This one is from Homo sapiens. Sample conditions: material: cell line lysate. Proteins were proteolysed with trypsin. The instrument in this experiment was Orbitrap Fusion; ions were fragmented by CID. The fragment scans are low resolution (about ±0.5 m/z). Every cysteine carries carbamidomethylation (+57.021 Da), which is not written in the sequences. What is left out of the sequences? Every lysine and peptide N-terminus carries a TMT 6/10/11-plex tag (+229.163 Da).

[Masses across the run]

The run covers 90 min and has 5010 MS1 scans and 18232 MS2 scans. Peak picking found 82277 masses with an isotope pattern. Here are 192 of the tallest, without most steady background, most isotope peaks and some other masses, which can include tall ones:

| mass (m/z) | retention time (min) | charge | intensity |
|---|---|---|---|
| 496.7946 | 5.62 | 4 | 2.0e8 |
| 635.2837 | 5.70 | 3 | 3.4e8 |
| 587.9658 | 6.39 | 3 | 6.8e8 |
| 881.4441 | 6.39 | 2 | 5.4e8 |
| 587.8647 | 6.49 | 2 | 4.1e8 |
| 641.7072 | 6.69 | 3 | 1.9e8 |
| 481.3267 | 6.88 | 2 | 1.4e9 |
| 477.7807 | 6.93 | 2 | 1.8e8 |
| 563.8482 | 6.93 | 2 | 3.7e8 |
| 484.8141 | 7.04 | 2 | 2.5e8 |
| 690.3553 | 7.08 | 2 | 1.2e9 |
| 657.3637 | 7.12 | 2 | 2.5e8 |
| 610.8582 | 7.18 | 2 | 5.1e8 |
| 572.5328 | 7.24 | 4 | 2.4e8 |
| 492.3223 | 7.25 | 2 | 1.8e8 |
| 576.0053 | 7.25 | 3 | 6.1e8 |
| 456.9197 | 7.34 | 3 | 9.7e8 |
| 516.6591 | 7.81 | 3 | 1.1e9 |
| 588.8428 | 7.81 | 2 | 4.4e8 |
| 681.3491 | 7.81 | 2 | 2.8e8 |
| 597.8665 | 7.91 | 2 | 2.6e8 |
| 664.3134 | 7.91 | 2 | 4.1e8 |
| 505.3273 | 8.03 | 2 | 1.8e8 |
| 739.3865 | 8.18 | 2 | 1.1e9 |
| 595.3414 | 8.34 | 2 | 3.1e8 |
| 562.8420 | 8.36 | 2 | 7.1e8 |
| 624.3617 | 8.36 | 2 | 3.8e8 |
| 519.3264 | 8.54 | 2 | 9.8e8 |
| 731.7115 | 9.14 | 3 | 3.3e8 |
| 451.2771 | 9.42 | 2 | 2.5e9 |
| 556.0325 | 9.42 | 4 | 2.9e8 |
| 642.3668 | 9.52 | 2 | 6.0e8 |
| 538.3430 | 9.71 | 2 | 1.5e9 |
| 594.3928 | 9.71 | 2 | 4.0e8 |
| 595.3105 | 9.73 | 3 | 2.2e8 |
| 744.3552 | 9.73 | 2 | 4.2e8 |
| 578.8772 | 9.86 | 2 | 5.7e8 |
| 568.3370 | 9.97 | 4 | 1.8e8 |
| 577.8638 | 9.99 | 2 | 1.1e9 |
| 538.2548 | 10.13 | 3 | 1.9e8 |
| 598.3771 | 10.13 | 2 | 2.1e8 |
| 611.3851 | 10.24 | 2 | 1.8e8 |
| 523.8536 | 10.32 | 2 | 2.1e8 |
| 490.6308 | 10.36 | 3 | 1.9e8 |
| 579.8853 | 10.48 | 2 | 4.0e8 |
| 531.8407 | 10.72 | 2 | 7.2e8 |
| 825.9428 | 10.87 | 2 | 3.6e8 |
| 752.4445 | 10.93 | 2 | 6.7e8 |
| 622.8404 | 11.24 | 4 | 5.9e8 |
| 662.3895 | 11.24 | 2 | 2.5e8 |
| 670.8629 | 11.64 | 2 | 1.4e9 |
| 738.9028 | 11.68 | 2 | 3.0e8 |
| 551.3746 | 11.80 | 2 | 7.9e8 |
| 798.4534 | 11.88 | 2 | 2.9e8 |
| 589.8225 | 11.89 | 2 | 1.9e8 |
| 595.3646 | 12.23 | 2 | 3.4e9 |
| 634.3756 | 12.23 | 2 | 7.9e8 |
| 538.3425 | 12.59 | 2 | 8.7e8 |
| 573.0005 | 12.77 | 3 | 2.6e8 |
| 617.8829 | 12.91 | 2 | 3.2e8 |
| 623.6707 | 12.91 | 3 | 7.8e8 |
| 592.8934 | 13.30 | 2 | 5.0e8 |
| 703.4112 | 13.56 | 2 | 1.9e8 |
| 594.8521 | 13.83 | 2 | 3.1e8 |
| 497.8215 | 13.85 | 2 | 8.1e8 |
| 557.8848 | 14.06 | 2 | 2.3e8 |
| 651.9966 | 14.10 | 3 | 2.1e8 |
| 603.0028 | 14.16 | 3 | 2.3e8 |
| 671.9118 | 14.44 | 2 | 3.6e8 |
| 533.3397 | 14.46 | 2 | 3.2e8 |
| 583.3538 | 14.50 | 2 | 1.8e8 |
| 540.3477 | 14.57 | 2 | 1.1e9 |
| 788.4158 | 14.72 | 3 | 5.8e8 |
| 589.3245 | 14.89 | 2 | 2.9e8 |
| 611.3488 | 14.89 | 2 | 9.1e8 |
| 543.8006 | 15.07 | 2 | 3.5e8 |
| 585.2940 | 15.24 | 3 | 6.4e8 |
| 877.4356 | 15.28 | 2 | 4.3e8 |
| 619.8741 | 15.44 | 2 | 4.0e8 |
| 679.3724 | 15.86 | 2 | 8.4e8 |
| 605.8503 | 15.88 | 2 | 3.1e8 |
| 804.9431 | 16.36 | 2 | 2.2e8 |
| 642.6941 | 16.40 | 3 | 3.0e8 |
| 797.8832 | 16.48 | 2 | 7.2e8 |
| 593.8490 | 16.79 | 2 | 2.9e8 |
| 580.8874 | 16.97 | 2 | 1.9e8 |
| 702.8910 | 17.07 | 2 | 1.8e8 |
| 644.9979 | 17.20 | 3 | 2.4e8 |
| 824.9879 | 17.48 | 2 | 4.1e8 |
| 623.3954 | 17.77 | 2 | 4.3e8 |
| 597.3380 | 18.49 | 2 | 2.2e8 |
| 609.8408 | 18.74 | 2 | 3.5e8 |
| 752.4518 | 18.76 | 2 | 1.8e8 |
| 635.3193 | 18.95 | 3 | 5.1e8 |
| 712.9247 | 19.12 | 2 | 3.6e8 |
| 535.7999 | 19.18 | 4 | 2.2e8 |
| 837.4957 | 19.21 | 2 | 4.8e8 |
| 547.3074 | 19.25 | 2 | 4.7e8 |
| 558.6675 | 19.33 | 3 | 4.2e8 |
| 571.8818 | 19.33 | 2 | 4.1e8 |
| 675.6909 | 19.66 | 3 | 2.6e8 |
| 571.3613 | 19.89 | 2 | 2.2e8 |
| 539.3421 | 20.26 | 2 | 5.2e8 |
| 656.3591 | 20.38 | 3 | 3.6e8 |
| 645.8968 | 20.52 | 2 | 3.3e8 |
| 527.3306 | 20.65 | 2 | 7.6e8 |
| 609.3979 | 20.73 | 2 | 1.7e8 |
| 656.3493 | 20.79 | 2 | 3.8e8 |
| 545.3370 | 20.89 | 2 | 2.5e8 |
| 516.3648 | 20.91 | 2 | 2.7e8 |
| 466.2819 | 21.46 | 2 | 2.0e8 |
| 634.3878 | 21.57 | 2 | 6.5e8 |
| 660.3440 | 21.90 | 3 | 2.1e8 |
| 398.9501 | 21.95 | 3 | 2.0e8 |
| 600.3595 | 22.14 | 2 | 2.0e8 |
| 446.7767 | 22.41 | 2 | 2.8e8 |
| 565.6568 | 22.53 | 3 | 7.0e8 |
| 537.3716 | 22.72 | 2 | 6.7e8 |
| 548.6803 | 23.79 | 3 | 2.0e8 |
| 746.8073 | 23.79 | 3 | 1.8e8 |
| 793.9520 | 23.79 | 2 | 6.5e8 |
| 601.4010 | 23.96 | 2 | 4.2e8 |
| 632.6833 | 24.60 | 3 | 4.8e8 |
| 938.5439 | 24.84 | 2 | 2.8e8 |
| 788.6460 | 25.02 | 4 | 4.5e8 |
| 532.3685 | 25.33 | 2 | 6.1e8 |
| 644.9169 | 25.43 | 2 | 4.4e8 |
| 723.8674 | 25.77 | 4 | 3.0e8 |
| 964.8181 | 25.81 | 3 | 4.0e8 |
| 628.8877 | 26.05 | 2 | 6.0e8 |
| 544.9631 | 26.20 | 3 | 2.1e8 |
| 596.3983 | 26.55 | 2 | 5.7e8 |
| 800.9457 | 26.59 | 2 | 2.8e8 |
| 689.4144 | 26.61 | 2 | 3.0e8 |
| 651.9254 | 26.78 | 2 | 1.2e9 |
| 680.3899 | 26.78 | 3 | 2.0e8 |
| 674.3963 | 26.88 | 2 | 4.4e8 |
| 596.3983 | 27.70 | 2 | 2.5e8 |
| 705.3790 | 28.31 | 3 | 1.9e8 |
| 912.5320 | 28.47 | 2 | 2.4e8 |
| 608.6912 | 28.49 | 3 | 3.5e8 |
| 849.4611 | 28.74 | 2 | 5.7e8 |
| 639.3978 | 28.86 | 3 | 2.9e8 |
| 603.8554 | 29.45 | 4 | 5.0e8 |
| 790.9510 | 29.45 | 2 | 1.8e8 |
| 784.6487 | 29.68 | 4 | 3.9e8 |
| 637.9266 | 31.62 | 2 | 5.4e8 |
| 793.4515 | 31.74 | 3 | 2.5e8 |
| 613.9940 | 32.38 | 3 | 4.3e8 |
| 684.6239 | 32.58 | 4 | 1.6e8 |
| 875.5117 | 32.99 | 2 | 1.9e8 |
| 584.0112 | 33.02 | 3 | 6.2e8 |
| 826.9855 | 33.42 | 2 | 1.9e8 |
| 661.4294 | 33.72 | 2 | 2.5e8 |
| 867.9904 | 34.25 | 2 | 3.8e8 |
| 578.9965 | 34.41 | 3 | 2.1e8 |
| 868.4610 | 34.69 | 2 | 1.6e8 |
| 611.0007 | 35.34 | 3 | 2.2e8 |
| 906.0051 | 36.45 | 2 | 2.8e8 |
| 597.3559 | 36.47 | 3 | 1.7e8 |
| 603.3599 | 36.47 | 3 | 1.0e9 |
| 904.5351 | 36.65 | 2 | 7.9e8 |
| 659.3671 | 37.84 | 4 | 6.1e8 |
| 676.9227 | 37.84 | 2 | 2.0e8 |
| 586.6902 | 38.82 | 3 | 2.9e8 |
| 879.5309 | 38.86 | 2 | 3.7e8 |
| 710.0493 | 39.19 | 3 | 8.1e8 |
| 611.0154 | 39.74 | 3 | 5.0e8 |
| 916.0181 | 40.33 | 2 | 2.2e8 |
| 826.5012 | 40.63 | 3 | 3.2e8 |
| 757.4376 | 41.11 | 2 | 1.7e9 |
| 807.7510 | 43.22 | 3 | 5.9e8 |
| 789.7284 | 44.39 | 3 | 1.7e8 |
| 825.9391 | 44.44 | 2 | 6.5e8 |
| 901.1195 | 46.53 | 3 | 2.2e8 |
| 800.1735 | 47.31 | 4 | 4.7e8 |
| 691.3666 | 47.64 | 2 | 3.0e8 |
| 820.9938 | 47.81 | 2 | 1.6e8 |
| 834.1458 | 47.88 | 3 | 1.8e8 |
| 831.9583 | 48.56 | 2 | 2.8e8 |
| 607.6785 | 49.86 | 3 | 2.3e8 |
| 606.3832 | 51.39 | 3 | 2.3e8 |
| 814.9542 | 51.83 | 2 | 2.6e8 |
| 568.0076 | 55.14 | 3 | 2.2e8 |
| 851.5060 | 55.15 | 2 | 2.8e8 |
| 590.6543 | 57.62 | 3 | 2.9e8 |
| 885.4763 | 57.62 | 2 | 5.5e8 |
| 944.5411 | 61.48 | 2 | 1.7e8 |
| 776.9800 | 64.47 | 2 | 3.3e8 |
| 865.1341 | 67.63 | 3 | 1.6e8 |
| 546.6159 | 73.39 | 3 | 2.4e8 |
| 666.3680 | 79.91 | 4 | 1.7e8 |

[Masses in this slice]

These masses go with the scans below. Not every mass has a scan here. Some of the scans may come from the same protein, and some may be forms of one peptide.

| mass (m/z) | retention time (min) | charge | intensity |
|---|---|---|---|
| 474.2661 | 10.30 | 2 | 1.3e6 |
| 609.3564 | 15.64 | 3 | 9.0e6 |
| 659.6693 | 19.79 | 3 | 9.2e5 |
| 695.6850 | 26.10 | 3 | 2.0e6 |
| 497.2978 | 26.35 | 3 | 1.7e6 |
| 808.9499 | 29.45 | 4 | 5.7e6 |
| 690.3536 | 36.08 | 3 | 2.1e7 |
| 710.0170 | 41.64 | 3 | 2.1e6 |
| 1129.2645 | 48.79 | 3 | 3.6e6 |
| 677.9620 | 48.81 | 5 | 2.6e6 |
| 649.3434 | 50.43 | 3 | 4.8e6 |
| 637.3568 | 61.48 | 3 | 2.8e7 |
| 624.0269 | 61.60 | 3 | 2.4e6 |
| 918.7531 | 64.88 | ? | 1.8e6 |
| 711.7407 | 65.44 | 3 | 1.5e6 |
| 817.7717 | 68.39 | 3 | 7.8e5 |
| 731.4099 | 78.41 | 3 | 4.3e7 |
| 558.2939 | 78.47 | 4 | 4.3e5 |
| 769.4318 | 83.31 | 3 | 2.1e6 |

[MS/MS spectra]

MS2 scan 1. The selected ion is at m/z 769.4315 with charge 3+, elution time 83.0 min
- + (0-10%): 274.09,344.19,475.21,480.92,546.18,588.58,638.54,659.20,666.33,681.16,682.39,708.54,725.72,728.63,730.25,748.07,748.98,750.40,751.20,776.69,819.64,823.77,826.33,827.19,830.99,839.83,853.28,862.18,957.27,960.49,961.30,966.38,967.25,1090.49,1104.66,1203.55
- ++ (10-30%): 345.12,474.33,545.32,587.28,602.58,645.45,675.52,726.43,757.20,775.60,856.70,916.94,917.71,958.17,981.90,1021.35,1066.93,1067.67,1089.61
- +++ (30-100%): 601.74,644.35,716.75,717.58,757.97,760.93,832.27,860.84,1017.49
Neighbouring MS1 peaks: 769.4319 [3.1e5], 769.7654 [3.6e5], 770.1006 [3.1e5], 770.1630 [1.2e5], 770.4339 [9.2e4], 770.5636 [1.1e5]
Rank 1: TTSNDIVEIFTVLGIEAVR
Confidence in the match: 99%
Not ruled out: nothing close
Source protein: DNA-directed RNA polymerase II subunit RPB1 (POLR2A, P24928)
Peak annotations: 274.09 y2, 345.12 y3, 474.33 y4, 475.21 y4 iso1, 545.32 b8^2, 587.28 y5, 601.74 b9^2, 644.35 y6, 645.45 y6 iso1, 666.33 b10-H2O^2, 675.52 b10^2, 716.75 b11-H2O^2, 730.25 b5-H2O, 775.60 b12^2, 832.27 b13^2, 856.70 y8, 860.84 b14^2, 916.94 b15^2, 960.49 b7, 961.30 b7 iso1, 981.90 b16^2, 1017.49 b17^2, 1066.93 b18^2, 1089.61 b8, 1090.49 b8 iso1, 1104.66 y10

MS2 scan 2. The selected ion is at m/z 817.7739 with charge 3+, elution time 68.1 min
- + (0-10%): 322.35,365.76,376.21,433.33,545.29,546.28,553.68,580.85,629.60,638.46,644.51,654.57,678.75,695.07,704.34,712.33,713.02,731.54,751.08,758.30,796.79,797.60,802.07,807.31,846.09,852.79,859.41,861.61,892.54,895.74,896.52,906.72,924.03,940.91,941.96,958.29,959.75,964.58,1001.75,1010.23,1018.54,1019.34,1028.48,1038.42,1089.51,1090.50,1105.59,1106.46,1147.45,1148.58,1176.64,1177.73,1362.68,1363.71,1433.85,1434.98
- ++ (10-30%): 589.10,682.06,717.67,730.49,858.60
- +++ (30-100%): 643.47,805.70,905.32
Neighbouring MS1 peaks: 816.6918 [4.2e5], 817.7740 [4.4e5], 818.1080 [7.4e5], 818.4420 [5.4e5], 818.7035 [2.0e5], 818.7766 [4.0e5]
Rank 1: QSLAESLFAWACQSPLGK
Confidence in the match: 99%
Not ruled out: nothing close
Source protein: Nuclear pore complex protein Nup205 (NUP205, Q92621)
Peak annotations: 365.76 y5^2, 376.21 y1, 433.33 y2, 545.29 y8^2, 589.10 b9^2, 638.46 y9^2, 643.47 y4, 644.51 y4 iso1, 682.06 b10^2, 717.67 b11^2, 730.49 y5, 731.54 y5 iso1, 858.60 y6, 859.41 y6 iso1, 861.61 b13^2, 905.32 b14^2, 1018.54 y7, 1019.34 y7 iso1, 1089.51 y8, 1090.50 y8 iso1, 1105.59 b8, 1106.46 b8 iso1, 1176.64 b9, 1177.73 b9 iso1, 1362.68 b10, 1363.71 b10 iso1, 1433.85 b11, 1434.98 b11 iso1

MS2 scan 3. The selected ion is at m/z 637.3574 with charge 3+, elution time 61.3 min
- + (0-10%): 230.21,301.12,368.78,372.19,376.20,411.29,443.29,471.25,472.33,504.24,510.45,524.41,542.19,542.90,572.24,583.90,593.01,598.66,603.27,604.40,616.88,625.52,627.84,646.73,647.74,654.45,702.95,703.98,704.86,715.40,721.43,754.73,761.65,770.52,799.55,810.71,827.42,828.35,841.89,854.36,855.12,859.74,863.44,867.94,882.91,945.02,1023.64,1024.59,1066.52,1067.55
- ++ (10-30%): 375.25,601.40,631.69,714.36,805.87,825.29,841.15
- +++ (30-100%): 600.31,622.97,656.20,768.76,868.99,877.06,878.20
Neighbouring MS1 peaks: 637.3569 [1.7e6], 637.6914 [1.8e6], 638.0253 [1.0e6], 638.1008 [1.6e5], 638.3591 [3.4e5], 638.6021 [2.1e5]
Rank 1: unidentified

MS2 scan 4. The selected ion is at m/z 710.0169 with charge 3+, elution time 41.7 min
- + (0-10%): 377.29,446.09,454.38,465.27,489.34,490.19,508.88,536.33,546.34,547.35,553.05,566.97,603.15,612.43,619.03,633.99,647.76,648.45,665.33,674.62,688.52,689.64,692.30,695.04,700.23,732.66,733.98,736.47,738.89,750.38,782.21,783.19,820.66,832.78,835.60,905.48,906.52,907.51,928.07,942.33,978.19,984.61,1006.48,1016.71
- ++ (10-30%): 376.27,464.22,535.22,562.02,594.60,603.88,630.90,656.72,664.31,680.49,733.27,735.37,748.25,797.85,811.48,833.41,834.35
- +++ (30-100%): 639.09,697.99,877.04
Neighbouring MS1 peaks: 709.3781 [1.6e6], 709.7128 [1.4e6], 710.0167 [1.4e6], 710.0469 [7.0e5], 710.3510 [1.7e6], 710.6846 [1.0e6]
Rank 1: AVCM(+15.99)LSNTTAVAEAW(+31.99)AR
Confidence in the match: 40%
Not ruled out: nothing close
Source protein: Tubulin alpha-1C chain (TUBA1C, Q9BQE3), if the peptide is right
Peak annotations: 464.22 y3, 465.27 y3 iso1, 535.22 y4, 536.33 y4 iso1, 562.02 b8^2, 612.43 b9^2, 639.09 b10-H2O^2, 664.31 y5, 665.33 y5 iso1, 688.52 b11-H2O^2, 735.37 y6, 736.47 y6 iso1, 797.85 b13^2, 832.78 b14^2, 834.35 y7, 905.48 y8, 906.52 y8 iso1, 907.51 b6, 1006.48 y9

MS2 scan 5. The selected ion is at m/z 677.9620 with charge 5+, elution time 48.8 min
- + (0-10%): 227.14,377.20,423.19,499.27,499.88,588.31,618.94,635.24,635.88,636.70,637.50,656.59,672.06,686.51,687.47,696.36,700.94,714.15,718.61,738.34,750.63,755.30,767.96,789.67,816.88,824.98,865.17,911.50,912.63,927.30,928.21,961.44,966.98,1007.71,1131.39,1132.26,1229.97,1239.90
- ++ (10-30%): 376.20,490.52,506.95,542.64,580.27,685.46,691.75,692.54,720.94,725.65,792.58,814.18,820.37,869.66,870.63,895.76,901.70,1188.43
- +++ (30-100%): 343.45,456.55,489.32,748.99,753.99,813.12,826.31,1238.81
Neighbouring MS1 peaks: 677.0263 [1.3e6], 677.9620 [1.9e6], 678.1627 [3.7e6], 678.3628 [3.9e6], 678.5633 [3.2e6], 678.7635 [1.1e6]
Rank 1: QHFIQEEQILEIDCTM(+15.99)LTPEPVLK
Confidence in the match: 99%
Not ruled out: nothing close
Source protein: Glycine--tRNA ligase (GARS1, P41250)
Peak annotations: 343.45 y4^2, 376.20 y1, 377.20 y1 iso1, 456.55 y6^2, 489.32 y2, 506.95 b6^2 or y7^2, 588.31 y3, 635.24 b8^2, 685.46 y4, 686.51 y4 iso1, 691.75 b9^2, 738.34 b4-NH3, 755.30 b4, 813.12 b11^2, 824.98 y12^2, 869.66 b12^2, 911.50 y6, 912.63 y6 iso1, 927.30 b13^2

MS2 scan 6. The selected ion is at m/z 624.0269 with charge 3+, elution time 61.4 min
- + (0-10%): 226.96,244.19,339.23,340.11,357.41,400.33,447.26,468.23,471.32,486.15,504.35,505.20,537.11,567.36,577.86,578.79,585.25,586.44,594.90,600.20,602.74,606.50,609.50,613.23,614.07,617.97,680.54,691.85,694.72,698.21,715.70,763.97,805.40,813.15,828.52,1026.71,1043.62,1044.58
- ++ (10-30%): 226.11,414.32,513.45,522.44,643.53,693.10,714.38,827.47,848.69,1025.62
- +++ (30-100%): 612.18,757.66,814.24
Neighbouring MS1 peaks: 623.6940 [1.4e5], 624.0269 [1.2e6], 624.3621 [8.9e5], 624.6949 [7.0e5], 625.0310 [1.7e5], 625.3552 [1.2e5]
Rank 1: AAVENLPTFLVELS(-18.01)R
Confidence in the match: 90%
Not ruled out: nothing close
Source protein: Importin subunit beta-1 (KPNB1, Q14974)
Peak annotations: 226.11 y2-H2O, 244.19 y2, 339.23 y3-H2O, 414.32 y7-H2O^2 or b6^2, 468.23 y4-H2O, 486.15 y4, 513.45 b8^2 or y9-H2O^2, 522.44 y9^2, 567.36 y5-H2O, 577.86 b9-H2O^2, 585.25 y5, 643.53 b10^2, 693.10 b11^2, 714.38 b5, 757.66 b12^2, 814.24 b13^2, 827.47 b6, 848.69 b14^2, 1025.62 b8, 1026.71 b8 iso1, 1043.62 y9, 1044.58 y9 iso1

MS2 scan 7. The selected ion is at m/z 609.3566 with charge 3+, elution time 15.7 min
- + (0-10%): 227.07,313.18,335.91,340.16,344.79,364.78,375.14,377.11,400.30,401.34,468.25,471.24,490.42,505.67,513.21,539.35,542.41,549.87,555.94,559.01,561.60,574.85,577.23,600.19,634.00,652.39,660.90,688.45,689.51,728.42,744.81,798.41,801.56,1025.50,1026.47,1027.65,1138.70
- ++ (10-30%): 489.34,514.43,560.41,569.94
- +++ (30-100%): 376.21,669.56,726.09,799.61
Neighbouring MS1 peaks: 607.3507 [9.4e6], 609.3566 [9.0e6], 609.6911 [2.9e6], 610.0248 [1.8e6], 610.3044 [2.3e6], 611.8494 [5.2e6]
Rank 1: QNQGAAPEIQALK
Confidence in the match: 99%
Not ruled out: nothing close
Source protein: Protein Hook homolog 3 (HOOK3, Q86VS8)
Peak annotations: 376.21 y1, 377.11 y1 iso1, 400.30 b6^2, 401.34 y5^2, 489.34 y2, 490.42 y2 iso1, 513.21 b8^2, 514.43 y7^2, 549.87 y8^2, 560.41 y3, 561.60 y3 iso1, 569.94 b9^2, 634.00 b10^2, 669.56 b11^2, 688.45 y4, 689.51 y4 iso1, 726.09 b12^2, 728.42 b5, 799.61 b6, 801.56 y5, 1025.50 b8, 1026.47 b8 iso1, 1027.65 y7, 1138.70 b9

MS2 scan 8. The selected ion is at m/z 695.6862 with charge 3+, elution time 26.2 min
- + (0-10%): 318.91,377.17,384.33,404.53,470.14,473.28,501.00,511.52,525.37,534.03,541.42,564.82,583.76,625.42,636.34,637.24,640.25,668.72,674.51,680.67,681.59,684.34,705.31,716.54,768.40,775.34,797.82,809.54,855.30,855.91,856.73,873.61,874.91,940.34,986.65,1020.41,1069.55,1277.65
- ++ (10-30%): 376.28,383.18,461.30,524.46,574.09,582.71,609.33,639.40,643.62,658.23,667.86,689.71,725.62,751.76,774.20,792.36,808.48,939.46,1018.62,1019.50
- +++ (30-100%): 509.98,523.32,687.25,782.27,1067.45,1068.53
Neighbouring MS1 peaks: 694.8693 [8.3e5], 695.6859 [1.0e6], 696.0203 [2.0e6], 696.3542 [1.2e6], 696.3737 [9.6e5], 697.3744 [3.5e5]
Rank 1: ACDESFQPLGDIM(+15.99)K
Confidence in the match: 99%
Not ruled out: nothing close
Source protein: GRB10-interacting GYF protein 2 (GIGYF2, Q6Y7W6)
Peak annotations: 318.91 y3^2, 376.28 y1, 377.17 y1 iso1, 461.30 b2, 501.00 y7-H2O^2, 509.98 y7^2, 523.32 y2, 524.46 y2 iso1, 564.82 y8-H2O^2, 574.09 y8^2, 582.71 b8^2, 636.34 y3, 637.24 y3 iso1, 639.40 b9^2, 667.86 b10^2, 687.25 b4-H2O, 689.71 precursor-H2O^3, 705.31 b4, 716.54 b11-H2O^2, 725.62 b11^2, 782.27 b12^2, 792.36 b5, 808.48 y5, 809.54 y5 iso1, 939.46 b6, 940.34 b6 iso1, 1018.62 y7, 1019.50 y7 iso1, 1067.45 b7, 1068.53 b7 iso1, 1277.65 b9

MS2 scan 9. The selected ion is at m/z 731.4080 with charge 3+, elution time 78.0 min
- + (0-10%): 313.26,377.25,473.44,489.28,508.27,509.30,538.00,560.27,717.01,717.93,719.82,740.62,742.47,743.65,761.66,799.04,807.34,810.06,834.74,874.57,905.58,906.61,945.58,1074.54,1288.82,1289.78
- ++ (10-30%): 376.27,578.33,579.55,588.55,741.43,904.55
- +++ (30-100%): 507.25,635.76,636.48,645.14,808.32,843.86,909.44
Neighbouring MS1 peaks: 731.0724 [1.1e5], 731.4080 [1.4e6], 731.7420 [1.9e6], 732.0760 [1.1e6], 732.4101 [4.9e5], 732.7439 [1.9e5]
Rank 1: SIPAYLAETLYYAMK
Confidence in the match: 99%
Not ruled out: nothing close
Source protein: Annexin A5 (ANXA5, P08758)
Peak annotations: 376.27 y1, 377.25 y1 iso1, 473.44 b7^2, 489.28 y2-H2O, 507.25 y2, 508.27 y2 iso1, 538.00 b8^2, 578.33 y3, 579.55 b9-H2O^2, 588.55 b9^2, 635.76 b10-H2O^2, 645.14 b10^2, 741.43 y4, 742.47 y4 iso1, 808.32 b12^2, 843.86 b13^2, 874.57 b6, 904.55 y5, 905.58 y5 iso1, 909.44 b14^2, 945.58 b7, 1288.82 b10, 1289.78 b10 iso1

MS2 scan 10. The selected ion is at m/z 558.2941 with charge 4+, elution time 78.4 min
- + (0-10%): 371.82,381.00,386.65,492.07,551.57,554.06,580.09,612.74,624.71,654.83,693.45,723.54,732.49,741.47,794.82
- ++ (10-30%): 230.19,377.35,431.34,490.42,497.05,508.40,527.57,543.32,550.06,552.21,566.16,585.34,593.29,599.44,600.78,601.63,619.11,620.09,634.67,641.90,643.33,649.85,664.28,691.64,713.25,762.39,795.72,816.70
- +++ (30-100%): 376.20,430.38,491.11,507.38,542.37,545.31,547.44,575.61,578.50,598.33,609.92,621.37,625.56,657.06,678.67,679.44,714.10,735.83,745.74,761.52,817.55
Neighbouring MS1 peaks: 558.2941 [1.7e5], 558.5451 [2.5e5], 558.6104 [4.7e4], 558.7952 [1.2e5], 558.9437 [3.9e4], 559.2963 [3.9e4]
Against scan 9, this peptide measures about 37.95 Da heavier. Shared peaks include scan 9's y1, y2, y3 and y4.
Rank 1: SIPAYLAETLYYAMK with a calcium ion in place of two protons (+37.947 Da) (unlocalised)
Confidence in the match: 90%
Not ruled out: nothing close
Source protein: Annexin A5 (ANXA5, P08758)
Peak annotations: 376.20 y1, 377.35 y1 iso1, 430.38 b2, 431.34 b2 iso1, 507.38 y2, 508.40 y2 iso1, 527.57 b3, 554.06 precursor-H2O^4, 578.50 y3, 598.33 b4 or b9-H2O^2, 643.33 y8^2, 735.83 y10^2, 741.47 y4, 745.74 b11^2, 761.52 b5, 762.39 b5 iso1

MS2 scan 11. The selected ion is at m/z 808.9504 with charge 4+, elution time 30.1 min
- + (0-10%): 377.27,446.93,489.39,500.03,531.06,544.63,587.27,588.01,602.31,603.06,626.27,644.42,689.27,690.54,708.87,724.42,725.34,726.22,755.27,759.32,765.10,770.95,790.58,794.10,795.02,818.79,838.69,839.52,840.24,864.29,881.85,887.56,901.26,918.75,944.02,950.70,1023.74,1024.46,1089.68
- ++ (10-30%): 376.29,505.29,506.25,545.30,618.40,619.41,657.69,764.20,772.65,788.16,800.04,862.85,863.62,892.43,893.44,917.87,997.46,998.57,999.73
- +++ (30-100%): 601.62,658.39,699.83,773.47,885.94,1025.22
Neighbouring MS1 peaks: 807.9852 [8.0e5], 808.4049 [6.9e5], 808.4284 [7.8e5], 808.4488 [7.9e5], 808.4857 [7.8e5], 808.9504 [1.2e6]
Rank 1: no confident match

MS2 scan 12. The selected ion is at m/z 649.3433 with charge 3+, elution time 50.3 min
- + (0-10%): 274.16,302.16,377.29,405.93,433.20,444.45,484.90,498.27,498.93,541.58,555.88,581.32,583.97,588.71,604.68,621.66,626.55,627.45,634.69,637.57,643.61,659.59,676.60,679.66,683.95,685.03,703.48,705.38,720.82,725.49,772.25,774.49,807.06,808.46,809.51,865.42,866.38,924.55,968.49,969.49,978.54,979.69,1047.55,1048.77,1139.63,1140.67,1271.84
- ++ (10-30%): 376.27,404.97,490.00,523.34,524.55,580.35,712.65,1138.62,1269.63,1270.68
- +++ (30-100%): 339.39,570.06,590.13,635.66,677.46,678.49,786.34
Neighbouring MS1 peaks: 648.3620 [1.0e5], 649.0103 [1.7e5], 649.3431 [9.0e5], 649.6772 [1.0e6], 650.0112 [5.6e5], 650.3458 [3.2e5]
Rank 1: IGGFTCLCMPGFK
Confidence in the match: 99%
Not ruled out: nothing close
Source protein: Neurogenic locus notch homolog protein 2 (NOTCH2, Q04721)
Peak annotations: 339.39 y4^2, 376.27 y1, 377.29 y1 iso1, 404.97 y5^2, 484.90 y6^2, 490.00 b7^2, 523.34 y2, 570.06 b8^2, 580.35 y3, 581.32 y3 iso1, 635.66 b9^2, 677.46 y4, 678.49 y4 iso1, 683.95 b10^2, 703.48 b11-H2O^2, 705.38 b5, 712.65 b11^2, 786.34 b12^2, 808.46 y5, 809.51 y5 iso1, 865.42 b6, 968.49 y6, 969.49 y6 iso1, 978.54 b7, 979.69 b7 iso1, 1138.62 b8, 1139.63 b8 iso1, 1269.63 b9, 1270.68 b9 iso1

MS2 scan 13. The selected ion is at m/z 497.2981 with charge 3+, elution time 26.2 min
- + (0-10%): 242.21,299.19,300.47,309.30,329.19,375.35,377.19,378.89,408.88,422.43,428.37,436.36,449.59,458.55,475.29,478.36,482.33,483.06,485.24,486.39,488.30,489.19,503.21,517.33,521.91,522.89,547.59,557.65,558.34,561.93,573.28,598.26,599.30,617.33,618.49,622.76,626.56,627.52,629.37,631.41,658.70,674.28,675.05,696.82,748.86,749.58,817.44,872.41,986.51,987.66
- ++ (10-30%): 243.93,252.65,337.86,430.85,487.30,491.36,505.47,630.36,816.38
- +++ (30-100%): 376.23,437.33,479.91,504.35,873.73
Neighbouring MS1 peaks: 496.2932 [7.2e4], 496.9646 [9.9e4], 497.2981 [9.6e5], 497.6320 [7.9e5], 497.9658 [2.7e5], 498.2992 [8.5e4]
Rank 1: ADTLWGIQK
Confidence in the match: 99%
Not ruled out: nothing close
Source protein: L-lactate dehydrogenase A chain (LDHA, P00338)
Peak annotations: 252.65 y2^2, 309.30 y3^2, 337.86 y4^2, 376.23 y1, 377.19 y1 iso1, 408.88 b5^2, 430.85 y5^2, 437.33 b6^2, 487.30 y6^2 or y2-NH3, 491.36 precursor-H2O^3, 504.35 y2, 505.47 y2 iso1, 617.33 y3, 618.49 y3 iso1, 630.36 b4, 631.41 b4 iso1, 674.28 y4, 816.38 b5, 817.44 b5 iso1, 986.51 b7, 987.66 b7 iso1

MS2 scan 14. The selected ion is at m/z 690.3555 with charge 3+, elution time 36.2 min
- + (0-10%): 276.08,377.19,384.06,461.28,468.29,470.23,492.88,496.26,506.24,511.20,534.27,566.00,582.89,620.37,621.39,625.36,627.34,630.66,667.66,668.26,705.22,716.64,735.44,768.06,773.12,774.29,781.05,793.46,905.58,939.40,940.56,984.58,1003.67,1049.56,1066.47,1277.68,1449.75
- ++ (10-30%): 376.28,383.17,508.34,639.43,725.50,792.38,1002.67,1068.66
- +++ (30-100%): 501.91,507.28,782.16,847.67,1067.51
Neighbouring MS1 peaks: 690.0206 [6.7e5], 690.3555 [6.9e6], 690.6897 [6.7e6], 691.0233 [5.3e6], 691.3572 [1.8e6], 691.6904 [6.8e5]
Compared with scan 8, the neutral mass is about 15.99 Da lighter. Shared peaks include that scan's b2, b4, b6, b7, b8^2, b11^2, b12^2 and y1. Shifted by that mass, divided by the ion's charge: scan 8's y2 to 507.28, y3 to 620.37, y7 to 1002.67, y7^2 to 501.91, y8^2 to 566.00.
Rank 1: ACDESFQPLGDIMK
Confidence in the match: 99%
Not ruled out: nothing close
Source protein: GRB10-interacting GYF protein 2 (GIGYF2, Q6Y7W6)
Peak annotations: 376.28 y1, 377.19 y1 iso1, 461.28 b2, 470.23 b6^2, 492.88 y7-H2O^2, 501.91 y7^2, 507.28 y2, 508.34 y2 iso1, 534.27 b7^2, 566.00 y8^2, 582.89 b8^2, 620.37 y3, 621.39 y3 iso1, 639.43 b9^2 or y9^2, 705.22 b4, 725.50 b11^2, 735.44 y4, 773.12 b12-H2O^2, 774.29 b5-H2O, 782.16 b12^2, 792.38 b5 or y5, 847.67 b13^2, 905.58 y6, 939.40 b6, 940.56 b6 iso1, 1002.67 y7, 1003.67 y7 iso1, 1067.51 b7, 1068.66 b7 iso1, 1449.75 b11

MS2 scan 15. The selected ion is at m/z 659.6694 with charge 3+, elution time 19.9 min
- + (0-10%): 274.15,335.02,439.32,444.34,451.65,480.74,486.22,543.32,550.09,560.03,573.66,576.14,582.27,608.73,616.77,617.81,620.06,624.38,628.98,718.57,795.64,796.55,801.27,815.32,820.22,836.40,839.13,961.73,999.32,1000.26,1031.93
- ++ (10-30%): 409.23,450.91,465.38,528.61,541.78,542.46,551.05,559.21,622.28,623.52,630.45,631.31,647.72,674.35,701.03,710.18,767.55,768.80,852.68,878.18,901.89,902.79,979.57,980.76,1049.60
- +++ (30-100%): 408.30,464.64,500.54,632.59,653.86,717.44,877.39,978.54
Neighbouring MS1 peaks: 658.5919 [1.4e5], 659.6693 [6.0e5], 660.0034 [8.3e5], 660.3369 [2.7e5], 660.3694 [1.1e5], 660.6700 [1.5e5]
Rank 1: HMGLM(+15.99)LATCSADGIVR
Confidence in the match: 70%
Not ruled out: HM(+15.99)GLMLATCSADGIVR (25%)
The peaks do not settle the modification site.
Source protein: Nucleoporin SEH1 (SEH1L, Q96EE3)
Peak annotations under the best match: 274.15 y2, 408.30 b5^2, 439.32 y8^2, 444.34 y4, 464.64 b6^2, 480.74 y9-H2O^2, 500.54 b7^2, 551.05 b8^2, 630.45 y6, 653.86 precursor-H2O^3, 674.35 b10^2, 701.03 b11-H2O^2, 710.18 b11^2, 717.44 y7, 718.57 y7 iso1, 767.55 b12^2, 815.32 b5, 852.68 b14^2, 877.39 y8, 901.89 b15^2, 978.54 y9, 979.57 y9 iso1, 1049.60 y10

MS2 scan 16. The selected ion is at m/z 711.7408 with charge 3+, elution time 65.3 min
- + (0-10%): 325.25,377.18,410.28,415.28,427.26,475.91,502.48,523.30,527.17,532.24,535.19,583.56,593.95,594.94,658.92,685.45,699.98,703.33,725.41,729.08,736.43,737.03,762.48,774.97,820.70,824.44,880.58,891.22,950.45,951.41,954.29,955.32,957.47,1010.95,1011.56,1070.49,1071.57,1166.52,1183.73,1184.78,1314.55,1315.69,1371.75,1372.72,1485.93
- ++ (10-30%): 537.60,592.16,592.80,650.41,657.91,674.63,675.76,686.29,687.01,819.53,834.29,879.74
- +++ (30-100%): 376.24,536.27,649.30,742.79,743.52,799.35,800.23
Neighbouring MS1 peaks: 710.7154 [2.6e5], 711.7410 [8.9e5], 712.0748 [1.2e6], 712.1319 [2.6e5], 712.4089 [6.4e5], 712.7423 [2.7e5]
Rank 1: VVVEN(+0.98)GELIMGILCK
Confidence in the match: 90%
Not ruled out: nothing close
Source protein: DNA-directed RNA polymerase II subunit RPB1 (POLR2A, P24928)
Peak annotations: 325.25 y3^2, 376.24 y1, 377.18 y1 iso1, 475.91 y6^2, 532.24 y7^2, 536.27 y2, 592.80 b9^2, 649.30 y3, 650.41 y3 iso1, 657.91 b10^2, 686.29 b11^2, 742.79 b12^2, 762.48 y4, 799.35 b13^2, 819.53 y5, 820.70 y5 iso1, 879.74 b14^2, 950.45 y6, 951.41 y6 iso1, 957.47 b7, 1070.49 b8, 1071.57 b8 iso1, 1166.52 b9-NH3, 1183.73 b9, 1184.78 b9 iso1, 1314.55 b10, 1315.69 b10 iso1, 1371.75 b11, 1372.72 b11 iso1

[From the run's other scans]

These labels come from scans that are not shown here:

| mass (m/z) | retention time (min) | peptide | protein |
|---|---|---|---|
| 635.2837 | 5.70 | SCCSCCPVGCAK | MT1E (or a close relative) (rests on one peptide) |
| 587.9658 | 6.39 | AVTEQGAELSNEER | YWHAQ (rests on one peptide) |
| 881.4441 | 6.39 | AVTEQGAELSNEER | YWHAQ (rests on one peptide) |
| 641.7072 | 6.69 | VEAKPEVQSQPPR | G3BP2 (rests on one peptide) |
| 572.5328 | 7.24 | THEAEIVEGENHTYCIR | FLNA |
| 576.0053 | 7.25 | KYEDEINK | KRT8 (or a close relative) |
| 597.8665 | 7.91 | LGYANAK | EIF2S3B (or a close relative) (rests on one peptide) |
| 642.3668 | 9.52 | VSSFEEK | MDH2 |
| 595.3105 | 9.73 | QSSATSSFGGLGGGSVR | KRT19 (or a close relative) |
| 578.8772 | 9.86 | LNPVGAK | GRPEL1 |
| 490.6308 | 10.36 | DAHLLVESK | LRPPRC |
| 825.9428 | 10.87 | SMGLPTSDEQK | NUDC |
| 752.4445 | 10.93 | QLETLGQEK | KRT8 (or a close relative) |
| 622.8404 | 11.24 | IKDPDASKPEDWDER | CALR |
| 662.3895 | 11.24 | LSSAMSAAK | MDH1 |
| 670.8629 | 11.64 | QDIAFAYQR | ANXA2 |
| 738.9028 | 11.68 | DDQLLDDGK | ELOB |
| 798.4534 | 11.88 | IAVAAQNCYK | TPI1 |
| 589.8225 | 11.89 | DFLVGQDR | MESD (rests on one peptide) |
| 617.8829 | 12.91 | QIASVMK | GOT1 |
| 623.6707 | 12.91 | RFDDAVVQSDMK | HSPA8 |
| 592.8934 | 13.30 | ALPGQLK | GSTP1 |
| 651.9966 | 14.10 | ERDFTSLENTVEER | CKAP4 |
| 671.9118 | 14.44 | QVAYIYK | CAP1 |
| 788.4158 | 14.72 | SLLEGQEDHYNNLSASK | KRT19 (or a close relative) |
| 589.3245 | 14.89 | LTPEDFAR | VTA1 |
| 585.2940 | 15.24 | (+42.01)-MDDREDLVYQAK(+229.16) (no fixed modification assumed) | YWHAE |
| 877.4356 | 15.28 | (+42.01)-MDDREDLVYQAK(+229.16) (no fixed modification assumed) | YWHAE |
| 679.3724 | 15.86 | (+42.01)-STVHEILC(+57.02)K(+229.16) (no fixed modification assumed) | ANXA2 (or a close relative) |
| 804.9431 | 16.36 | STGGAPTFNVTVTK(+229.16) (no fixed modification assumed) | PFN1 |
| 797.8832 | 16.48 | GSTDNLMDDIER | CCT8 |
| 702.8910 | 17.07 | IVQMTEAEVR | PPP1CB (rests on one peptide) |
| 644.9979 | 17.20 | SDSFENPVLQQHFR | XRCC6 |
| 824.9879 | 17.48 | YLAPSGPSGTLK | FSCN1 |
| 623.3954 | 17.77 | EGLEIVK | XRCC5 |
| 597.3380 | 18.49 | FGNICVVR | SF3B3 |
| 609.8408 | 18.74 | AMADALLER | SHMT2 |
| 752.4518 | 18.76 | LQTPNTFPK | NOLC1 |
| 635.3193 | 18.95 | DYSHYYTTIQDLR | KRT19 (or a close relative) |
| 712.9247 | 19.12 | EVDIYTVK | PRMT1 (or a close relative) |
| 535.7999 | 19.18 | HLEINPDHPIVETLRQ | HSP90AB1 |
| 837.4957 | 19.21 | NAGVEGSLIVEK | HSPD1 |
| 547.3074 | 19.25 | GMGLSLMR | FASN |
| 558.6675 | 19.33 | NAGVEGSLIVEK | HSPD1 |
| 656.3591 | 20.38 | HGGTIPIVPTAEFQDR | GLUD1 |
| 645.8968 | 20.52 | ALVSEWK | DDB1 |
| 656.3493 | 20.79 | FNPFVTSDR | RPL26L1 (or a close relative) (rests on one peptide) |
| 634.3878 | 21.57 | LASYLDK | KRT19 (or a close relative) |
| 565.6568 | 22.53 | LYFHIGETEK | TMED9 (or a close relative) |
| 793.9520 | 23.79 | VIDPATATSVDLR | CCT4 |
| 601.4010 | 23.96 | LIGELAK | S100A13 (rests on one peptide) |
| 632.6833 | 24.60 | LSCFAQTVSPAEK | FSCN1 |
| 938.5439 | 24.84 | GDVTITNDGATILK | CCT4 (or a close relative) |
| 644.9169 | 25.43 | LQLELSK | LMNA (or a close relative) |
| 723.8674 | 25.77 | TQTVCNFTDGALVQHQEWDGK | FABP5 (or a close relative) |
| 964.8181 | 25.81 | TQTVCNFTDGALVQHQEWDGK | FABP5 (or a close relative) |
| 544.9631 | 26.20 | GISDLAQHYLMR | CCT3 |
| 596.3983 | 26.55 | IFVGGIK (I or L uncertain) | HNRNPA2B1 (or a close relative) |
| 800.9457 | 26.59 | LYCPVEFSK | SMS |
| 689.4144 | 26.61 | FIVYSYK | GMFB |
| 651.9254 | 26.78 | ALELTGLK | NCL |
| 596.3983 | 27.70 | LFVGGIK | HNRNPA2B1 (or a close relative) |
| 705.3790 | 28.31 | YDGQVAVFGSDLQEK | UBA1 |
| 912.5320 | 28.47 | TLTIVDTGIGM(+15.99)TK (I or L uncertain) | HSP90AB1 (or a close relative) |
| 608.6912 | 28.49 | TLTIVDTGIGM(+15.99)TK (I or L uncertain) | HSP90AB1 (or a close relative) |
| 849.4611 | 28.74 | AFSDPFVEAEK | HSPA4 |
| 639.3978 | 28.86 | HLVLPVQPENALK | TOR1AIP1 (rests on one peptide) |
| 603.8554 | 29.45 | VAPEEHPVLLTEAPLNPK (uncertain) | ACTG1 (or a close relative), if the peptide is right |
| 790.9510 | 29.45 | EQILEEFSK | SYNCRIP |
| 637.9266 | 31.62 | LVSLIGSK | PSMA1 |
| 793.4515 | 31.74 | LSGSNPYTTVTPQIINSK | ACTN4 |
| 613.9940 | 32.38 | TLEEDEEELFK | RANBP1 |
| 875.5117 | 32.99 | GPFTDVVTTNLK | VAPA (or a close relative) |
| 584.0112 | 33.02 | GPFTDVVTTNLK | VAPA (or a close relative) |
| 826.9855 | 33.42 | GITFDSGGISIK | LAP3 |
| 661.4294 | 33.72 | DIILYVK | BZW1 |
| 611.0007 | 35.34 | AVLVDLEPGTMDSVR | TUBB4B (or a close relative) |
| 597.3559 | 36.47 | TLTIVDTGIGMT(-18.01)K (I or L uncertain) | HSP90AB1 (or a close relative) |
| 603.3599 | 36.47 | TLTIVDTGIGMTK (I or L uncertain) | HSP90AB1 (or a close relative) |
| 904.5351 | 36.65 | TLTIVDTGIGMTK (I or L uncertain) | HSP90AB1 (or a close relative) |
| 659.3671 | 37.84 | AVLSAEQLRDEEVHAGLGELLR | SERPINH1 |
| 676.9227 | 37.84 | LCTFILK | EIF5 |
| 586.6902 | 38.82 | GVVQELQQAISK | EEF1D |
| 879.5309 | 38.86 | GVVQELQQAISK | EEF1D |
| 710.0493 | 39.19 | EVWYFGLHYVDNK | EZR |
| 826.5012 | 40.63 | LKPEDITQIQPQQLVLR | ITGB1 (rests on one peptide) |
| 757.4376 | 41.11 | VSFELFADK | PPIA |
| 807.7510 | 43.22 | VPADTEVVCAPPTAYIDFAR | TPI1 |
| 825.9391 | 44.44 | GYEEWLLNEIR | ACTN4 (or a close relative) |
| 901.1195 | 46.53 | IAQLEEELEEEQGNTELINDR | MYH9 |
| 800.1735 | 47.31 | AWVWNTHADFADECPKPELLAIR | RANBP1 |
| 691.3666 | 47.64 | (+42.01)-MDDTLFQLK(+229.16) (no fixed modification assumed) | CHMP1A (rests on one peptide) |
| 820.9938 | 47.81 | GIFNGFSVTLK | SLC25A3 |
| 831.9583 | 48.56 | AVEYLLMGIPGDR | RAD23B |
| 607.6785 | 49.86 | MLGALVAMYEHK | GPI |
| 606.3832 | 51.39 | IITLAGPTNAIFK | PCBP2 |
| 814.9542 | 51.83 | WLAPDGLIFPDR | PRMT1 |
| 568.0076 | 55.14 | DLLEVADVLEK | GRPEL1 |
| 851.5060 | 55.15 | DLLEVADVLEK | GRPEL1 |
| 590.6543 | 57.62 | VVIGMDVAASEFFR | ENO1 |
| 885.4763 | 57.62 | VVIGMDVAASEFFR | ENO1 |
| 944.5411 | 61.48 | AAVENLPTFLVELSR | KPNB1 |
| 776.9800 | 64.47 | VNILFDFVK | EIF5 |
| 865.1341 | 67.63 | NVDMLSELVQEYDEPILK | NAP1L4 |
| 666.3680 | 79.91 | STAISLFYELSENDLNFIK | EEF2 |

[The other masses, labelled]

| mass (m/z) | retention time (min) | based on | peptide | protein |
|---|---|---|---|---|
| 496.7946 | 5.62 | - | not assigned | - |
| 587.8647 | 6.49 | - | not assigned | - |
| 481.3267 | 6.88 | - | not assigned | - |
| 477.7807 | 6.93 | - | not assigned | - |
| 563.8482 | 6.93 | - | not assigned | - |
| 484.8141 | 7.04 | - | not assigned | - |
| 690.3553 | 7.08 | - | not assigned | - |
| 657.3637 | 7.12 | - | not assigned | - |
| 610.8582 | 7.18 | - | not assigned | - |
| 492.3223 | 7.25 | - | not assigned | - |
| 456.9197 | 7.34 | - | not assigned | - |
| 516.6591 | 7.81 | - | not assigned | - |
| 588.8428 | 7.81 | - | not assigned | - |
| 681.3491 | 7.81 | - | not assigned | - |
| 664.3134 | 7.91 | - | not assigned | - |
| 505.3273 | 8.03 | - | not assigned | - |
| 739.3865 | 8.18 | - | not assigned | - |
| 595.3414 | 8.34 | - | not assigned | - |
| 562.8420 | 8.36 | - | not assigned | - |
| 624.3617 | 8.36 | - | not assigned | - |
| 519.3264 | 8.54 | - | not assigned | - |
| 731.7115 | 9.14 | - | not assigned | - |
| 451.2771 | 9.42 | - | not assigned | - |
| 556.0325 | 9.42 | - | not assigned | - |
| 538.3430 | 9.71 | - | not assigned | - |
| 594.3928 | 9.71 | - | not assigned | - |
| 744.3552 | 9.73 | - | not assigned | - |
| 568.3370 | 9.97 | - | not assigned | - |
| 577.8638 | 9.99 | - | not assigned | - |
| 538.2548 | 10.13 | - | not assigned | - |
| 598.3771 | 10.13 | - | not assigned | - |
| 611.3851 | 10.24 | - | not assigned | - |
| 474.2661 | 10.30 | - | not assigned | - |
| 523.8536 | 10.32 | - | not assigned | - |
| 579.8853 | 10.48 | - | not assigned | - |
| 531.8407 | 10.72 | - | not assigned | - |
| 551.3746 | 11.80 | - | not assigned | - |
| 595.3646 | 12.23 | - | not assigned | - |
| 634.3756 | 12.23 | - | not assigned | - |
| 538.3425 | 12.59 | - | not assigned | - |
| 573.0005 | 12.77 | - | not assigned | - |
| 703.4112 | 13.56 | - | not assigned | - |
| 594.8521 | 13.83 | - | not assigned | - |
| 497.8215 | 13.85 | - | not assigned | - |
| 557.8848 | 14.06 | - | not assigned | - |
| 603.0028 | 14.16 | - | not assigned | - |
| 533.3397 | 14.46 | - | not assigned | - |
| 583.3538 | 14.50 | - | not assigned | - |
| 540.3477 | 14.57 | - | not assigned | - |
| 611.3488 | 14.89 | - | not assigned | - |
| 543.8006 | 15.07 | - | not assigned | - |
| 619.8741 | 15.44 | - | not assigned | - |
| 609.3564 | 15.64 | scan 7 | QNQGAAPEIQALK | HOOK3 |
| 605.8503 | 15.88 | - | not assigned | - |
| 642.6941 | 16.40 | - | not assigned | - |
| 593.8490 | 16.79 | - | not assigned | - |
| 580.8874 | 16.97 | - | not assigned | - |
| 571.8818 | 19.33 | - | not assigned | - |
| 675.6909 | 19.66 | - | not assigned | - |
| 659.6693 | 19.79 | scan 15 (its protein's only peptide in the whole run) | HMGLM(+15.99)LATCSADGIVR (site uncertain) | SEH1L (rests on one peptide) |
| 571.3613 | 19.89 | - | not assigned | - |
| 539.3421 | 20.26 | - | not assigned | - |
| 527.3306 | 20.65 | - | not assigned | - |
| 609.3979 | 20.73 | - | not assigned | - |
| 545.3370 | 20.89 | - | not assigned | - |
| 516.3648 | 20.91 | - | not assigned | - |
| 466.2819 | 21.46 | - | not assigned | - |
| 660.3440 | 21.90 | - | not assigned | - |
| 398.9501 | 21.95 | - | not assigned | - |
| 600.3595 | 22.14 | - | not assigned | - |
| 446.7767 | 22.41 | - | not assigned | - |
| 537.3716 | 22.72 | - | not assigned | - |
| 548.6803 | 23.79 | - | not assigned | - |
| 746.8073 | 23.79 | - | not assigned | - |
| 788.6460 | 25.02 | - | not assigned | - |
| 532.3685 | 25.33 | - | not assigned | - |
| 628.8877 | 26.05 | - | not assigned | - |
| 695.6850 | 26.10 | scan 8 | ACDESFQPLGDIM(+15.99)K | GIGYF2 |
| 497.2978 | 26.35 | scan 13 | ADTLWGIQK | LDHA |
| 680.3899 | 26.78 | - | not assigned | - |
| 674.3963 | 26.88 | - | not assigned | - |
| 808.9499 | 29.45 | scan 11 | not assigned | - |
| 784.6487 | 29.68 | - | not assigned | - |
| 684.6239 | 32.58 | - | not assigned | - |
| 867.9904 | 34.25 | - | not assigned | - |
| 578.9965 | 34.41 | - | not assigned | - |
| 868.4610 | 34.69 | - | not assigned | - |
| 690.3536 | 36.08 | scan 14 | ACDESFQPLGDIMK | GIGYF2 |
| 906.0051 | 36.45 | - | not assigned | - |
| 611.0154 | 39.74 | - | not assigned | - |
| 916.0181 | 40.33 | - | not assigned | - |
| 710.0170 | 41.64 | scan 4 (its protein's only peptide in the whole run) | AVCM(+15.99)LSNTTAVAEAW(+31.99)AR (only a guess) | TUBA1C, if the peptide is right (rests on one peptide) |
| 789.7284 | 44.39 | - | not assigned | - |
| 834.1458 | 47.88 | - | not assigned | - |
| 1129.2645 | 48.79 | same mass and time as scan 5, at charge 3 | QHFIQEEQILEIDCTM(+15.99)LTPEPVLK | GARS1 |
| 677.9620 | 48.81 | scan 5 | QHFIQEEQILEIDCTM(+15.99)LTPEPVLK | GARS1 |
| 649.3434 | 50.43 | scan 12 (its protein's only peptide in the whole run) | IGGFTCLCMPGFK | NOTCH2 (rests on one peptide) |
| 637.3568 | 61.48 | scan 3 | not assigned | - |
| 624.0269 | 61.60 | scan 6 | AAVENLPTFLVELS(-18.01)R | KPNB1 |
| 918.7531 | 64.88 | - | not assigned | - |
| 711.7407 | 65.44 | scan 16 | VVVEN(+0.98)GELIMGILCK | POLR2A |
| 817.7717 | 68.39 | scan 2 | QSLAESLFAWACQSPLGK | NUP205 |
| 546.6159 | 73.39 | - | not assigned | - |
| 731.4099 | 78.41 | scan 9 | SIPAYLAETLYYAMK | ANXA5 |
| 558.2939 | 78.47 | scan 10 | SIPAYLAETLYYAMK with a calcium ion in place of two protons (+37.947 Da) (unlocalised) | ANXA5 |
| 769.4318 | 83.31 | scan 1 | TTSNDIVEIFTVLGIEAVR | POLR2A |

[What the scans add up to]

- Scans 1 and 16: 2 peptides of DNA-directed RNA polymerase II subunit RPB1 (POLR2A, P24928). These scans cover residues 628-642 and 1357-1375 of its 1970 residues.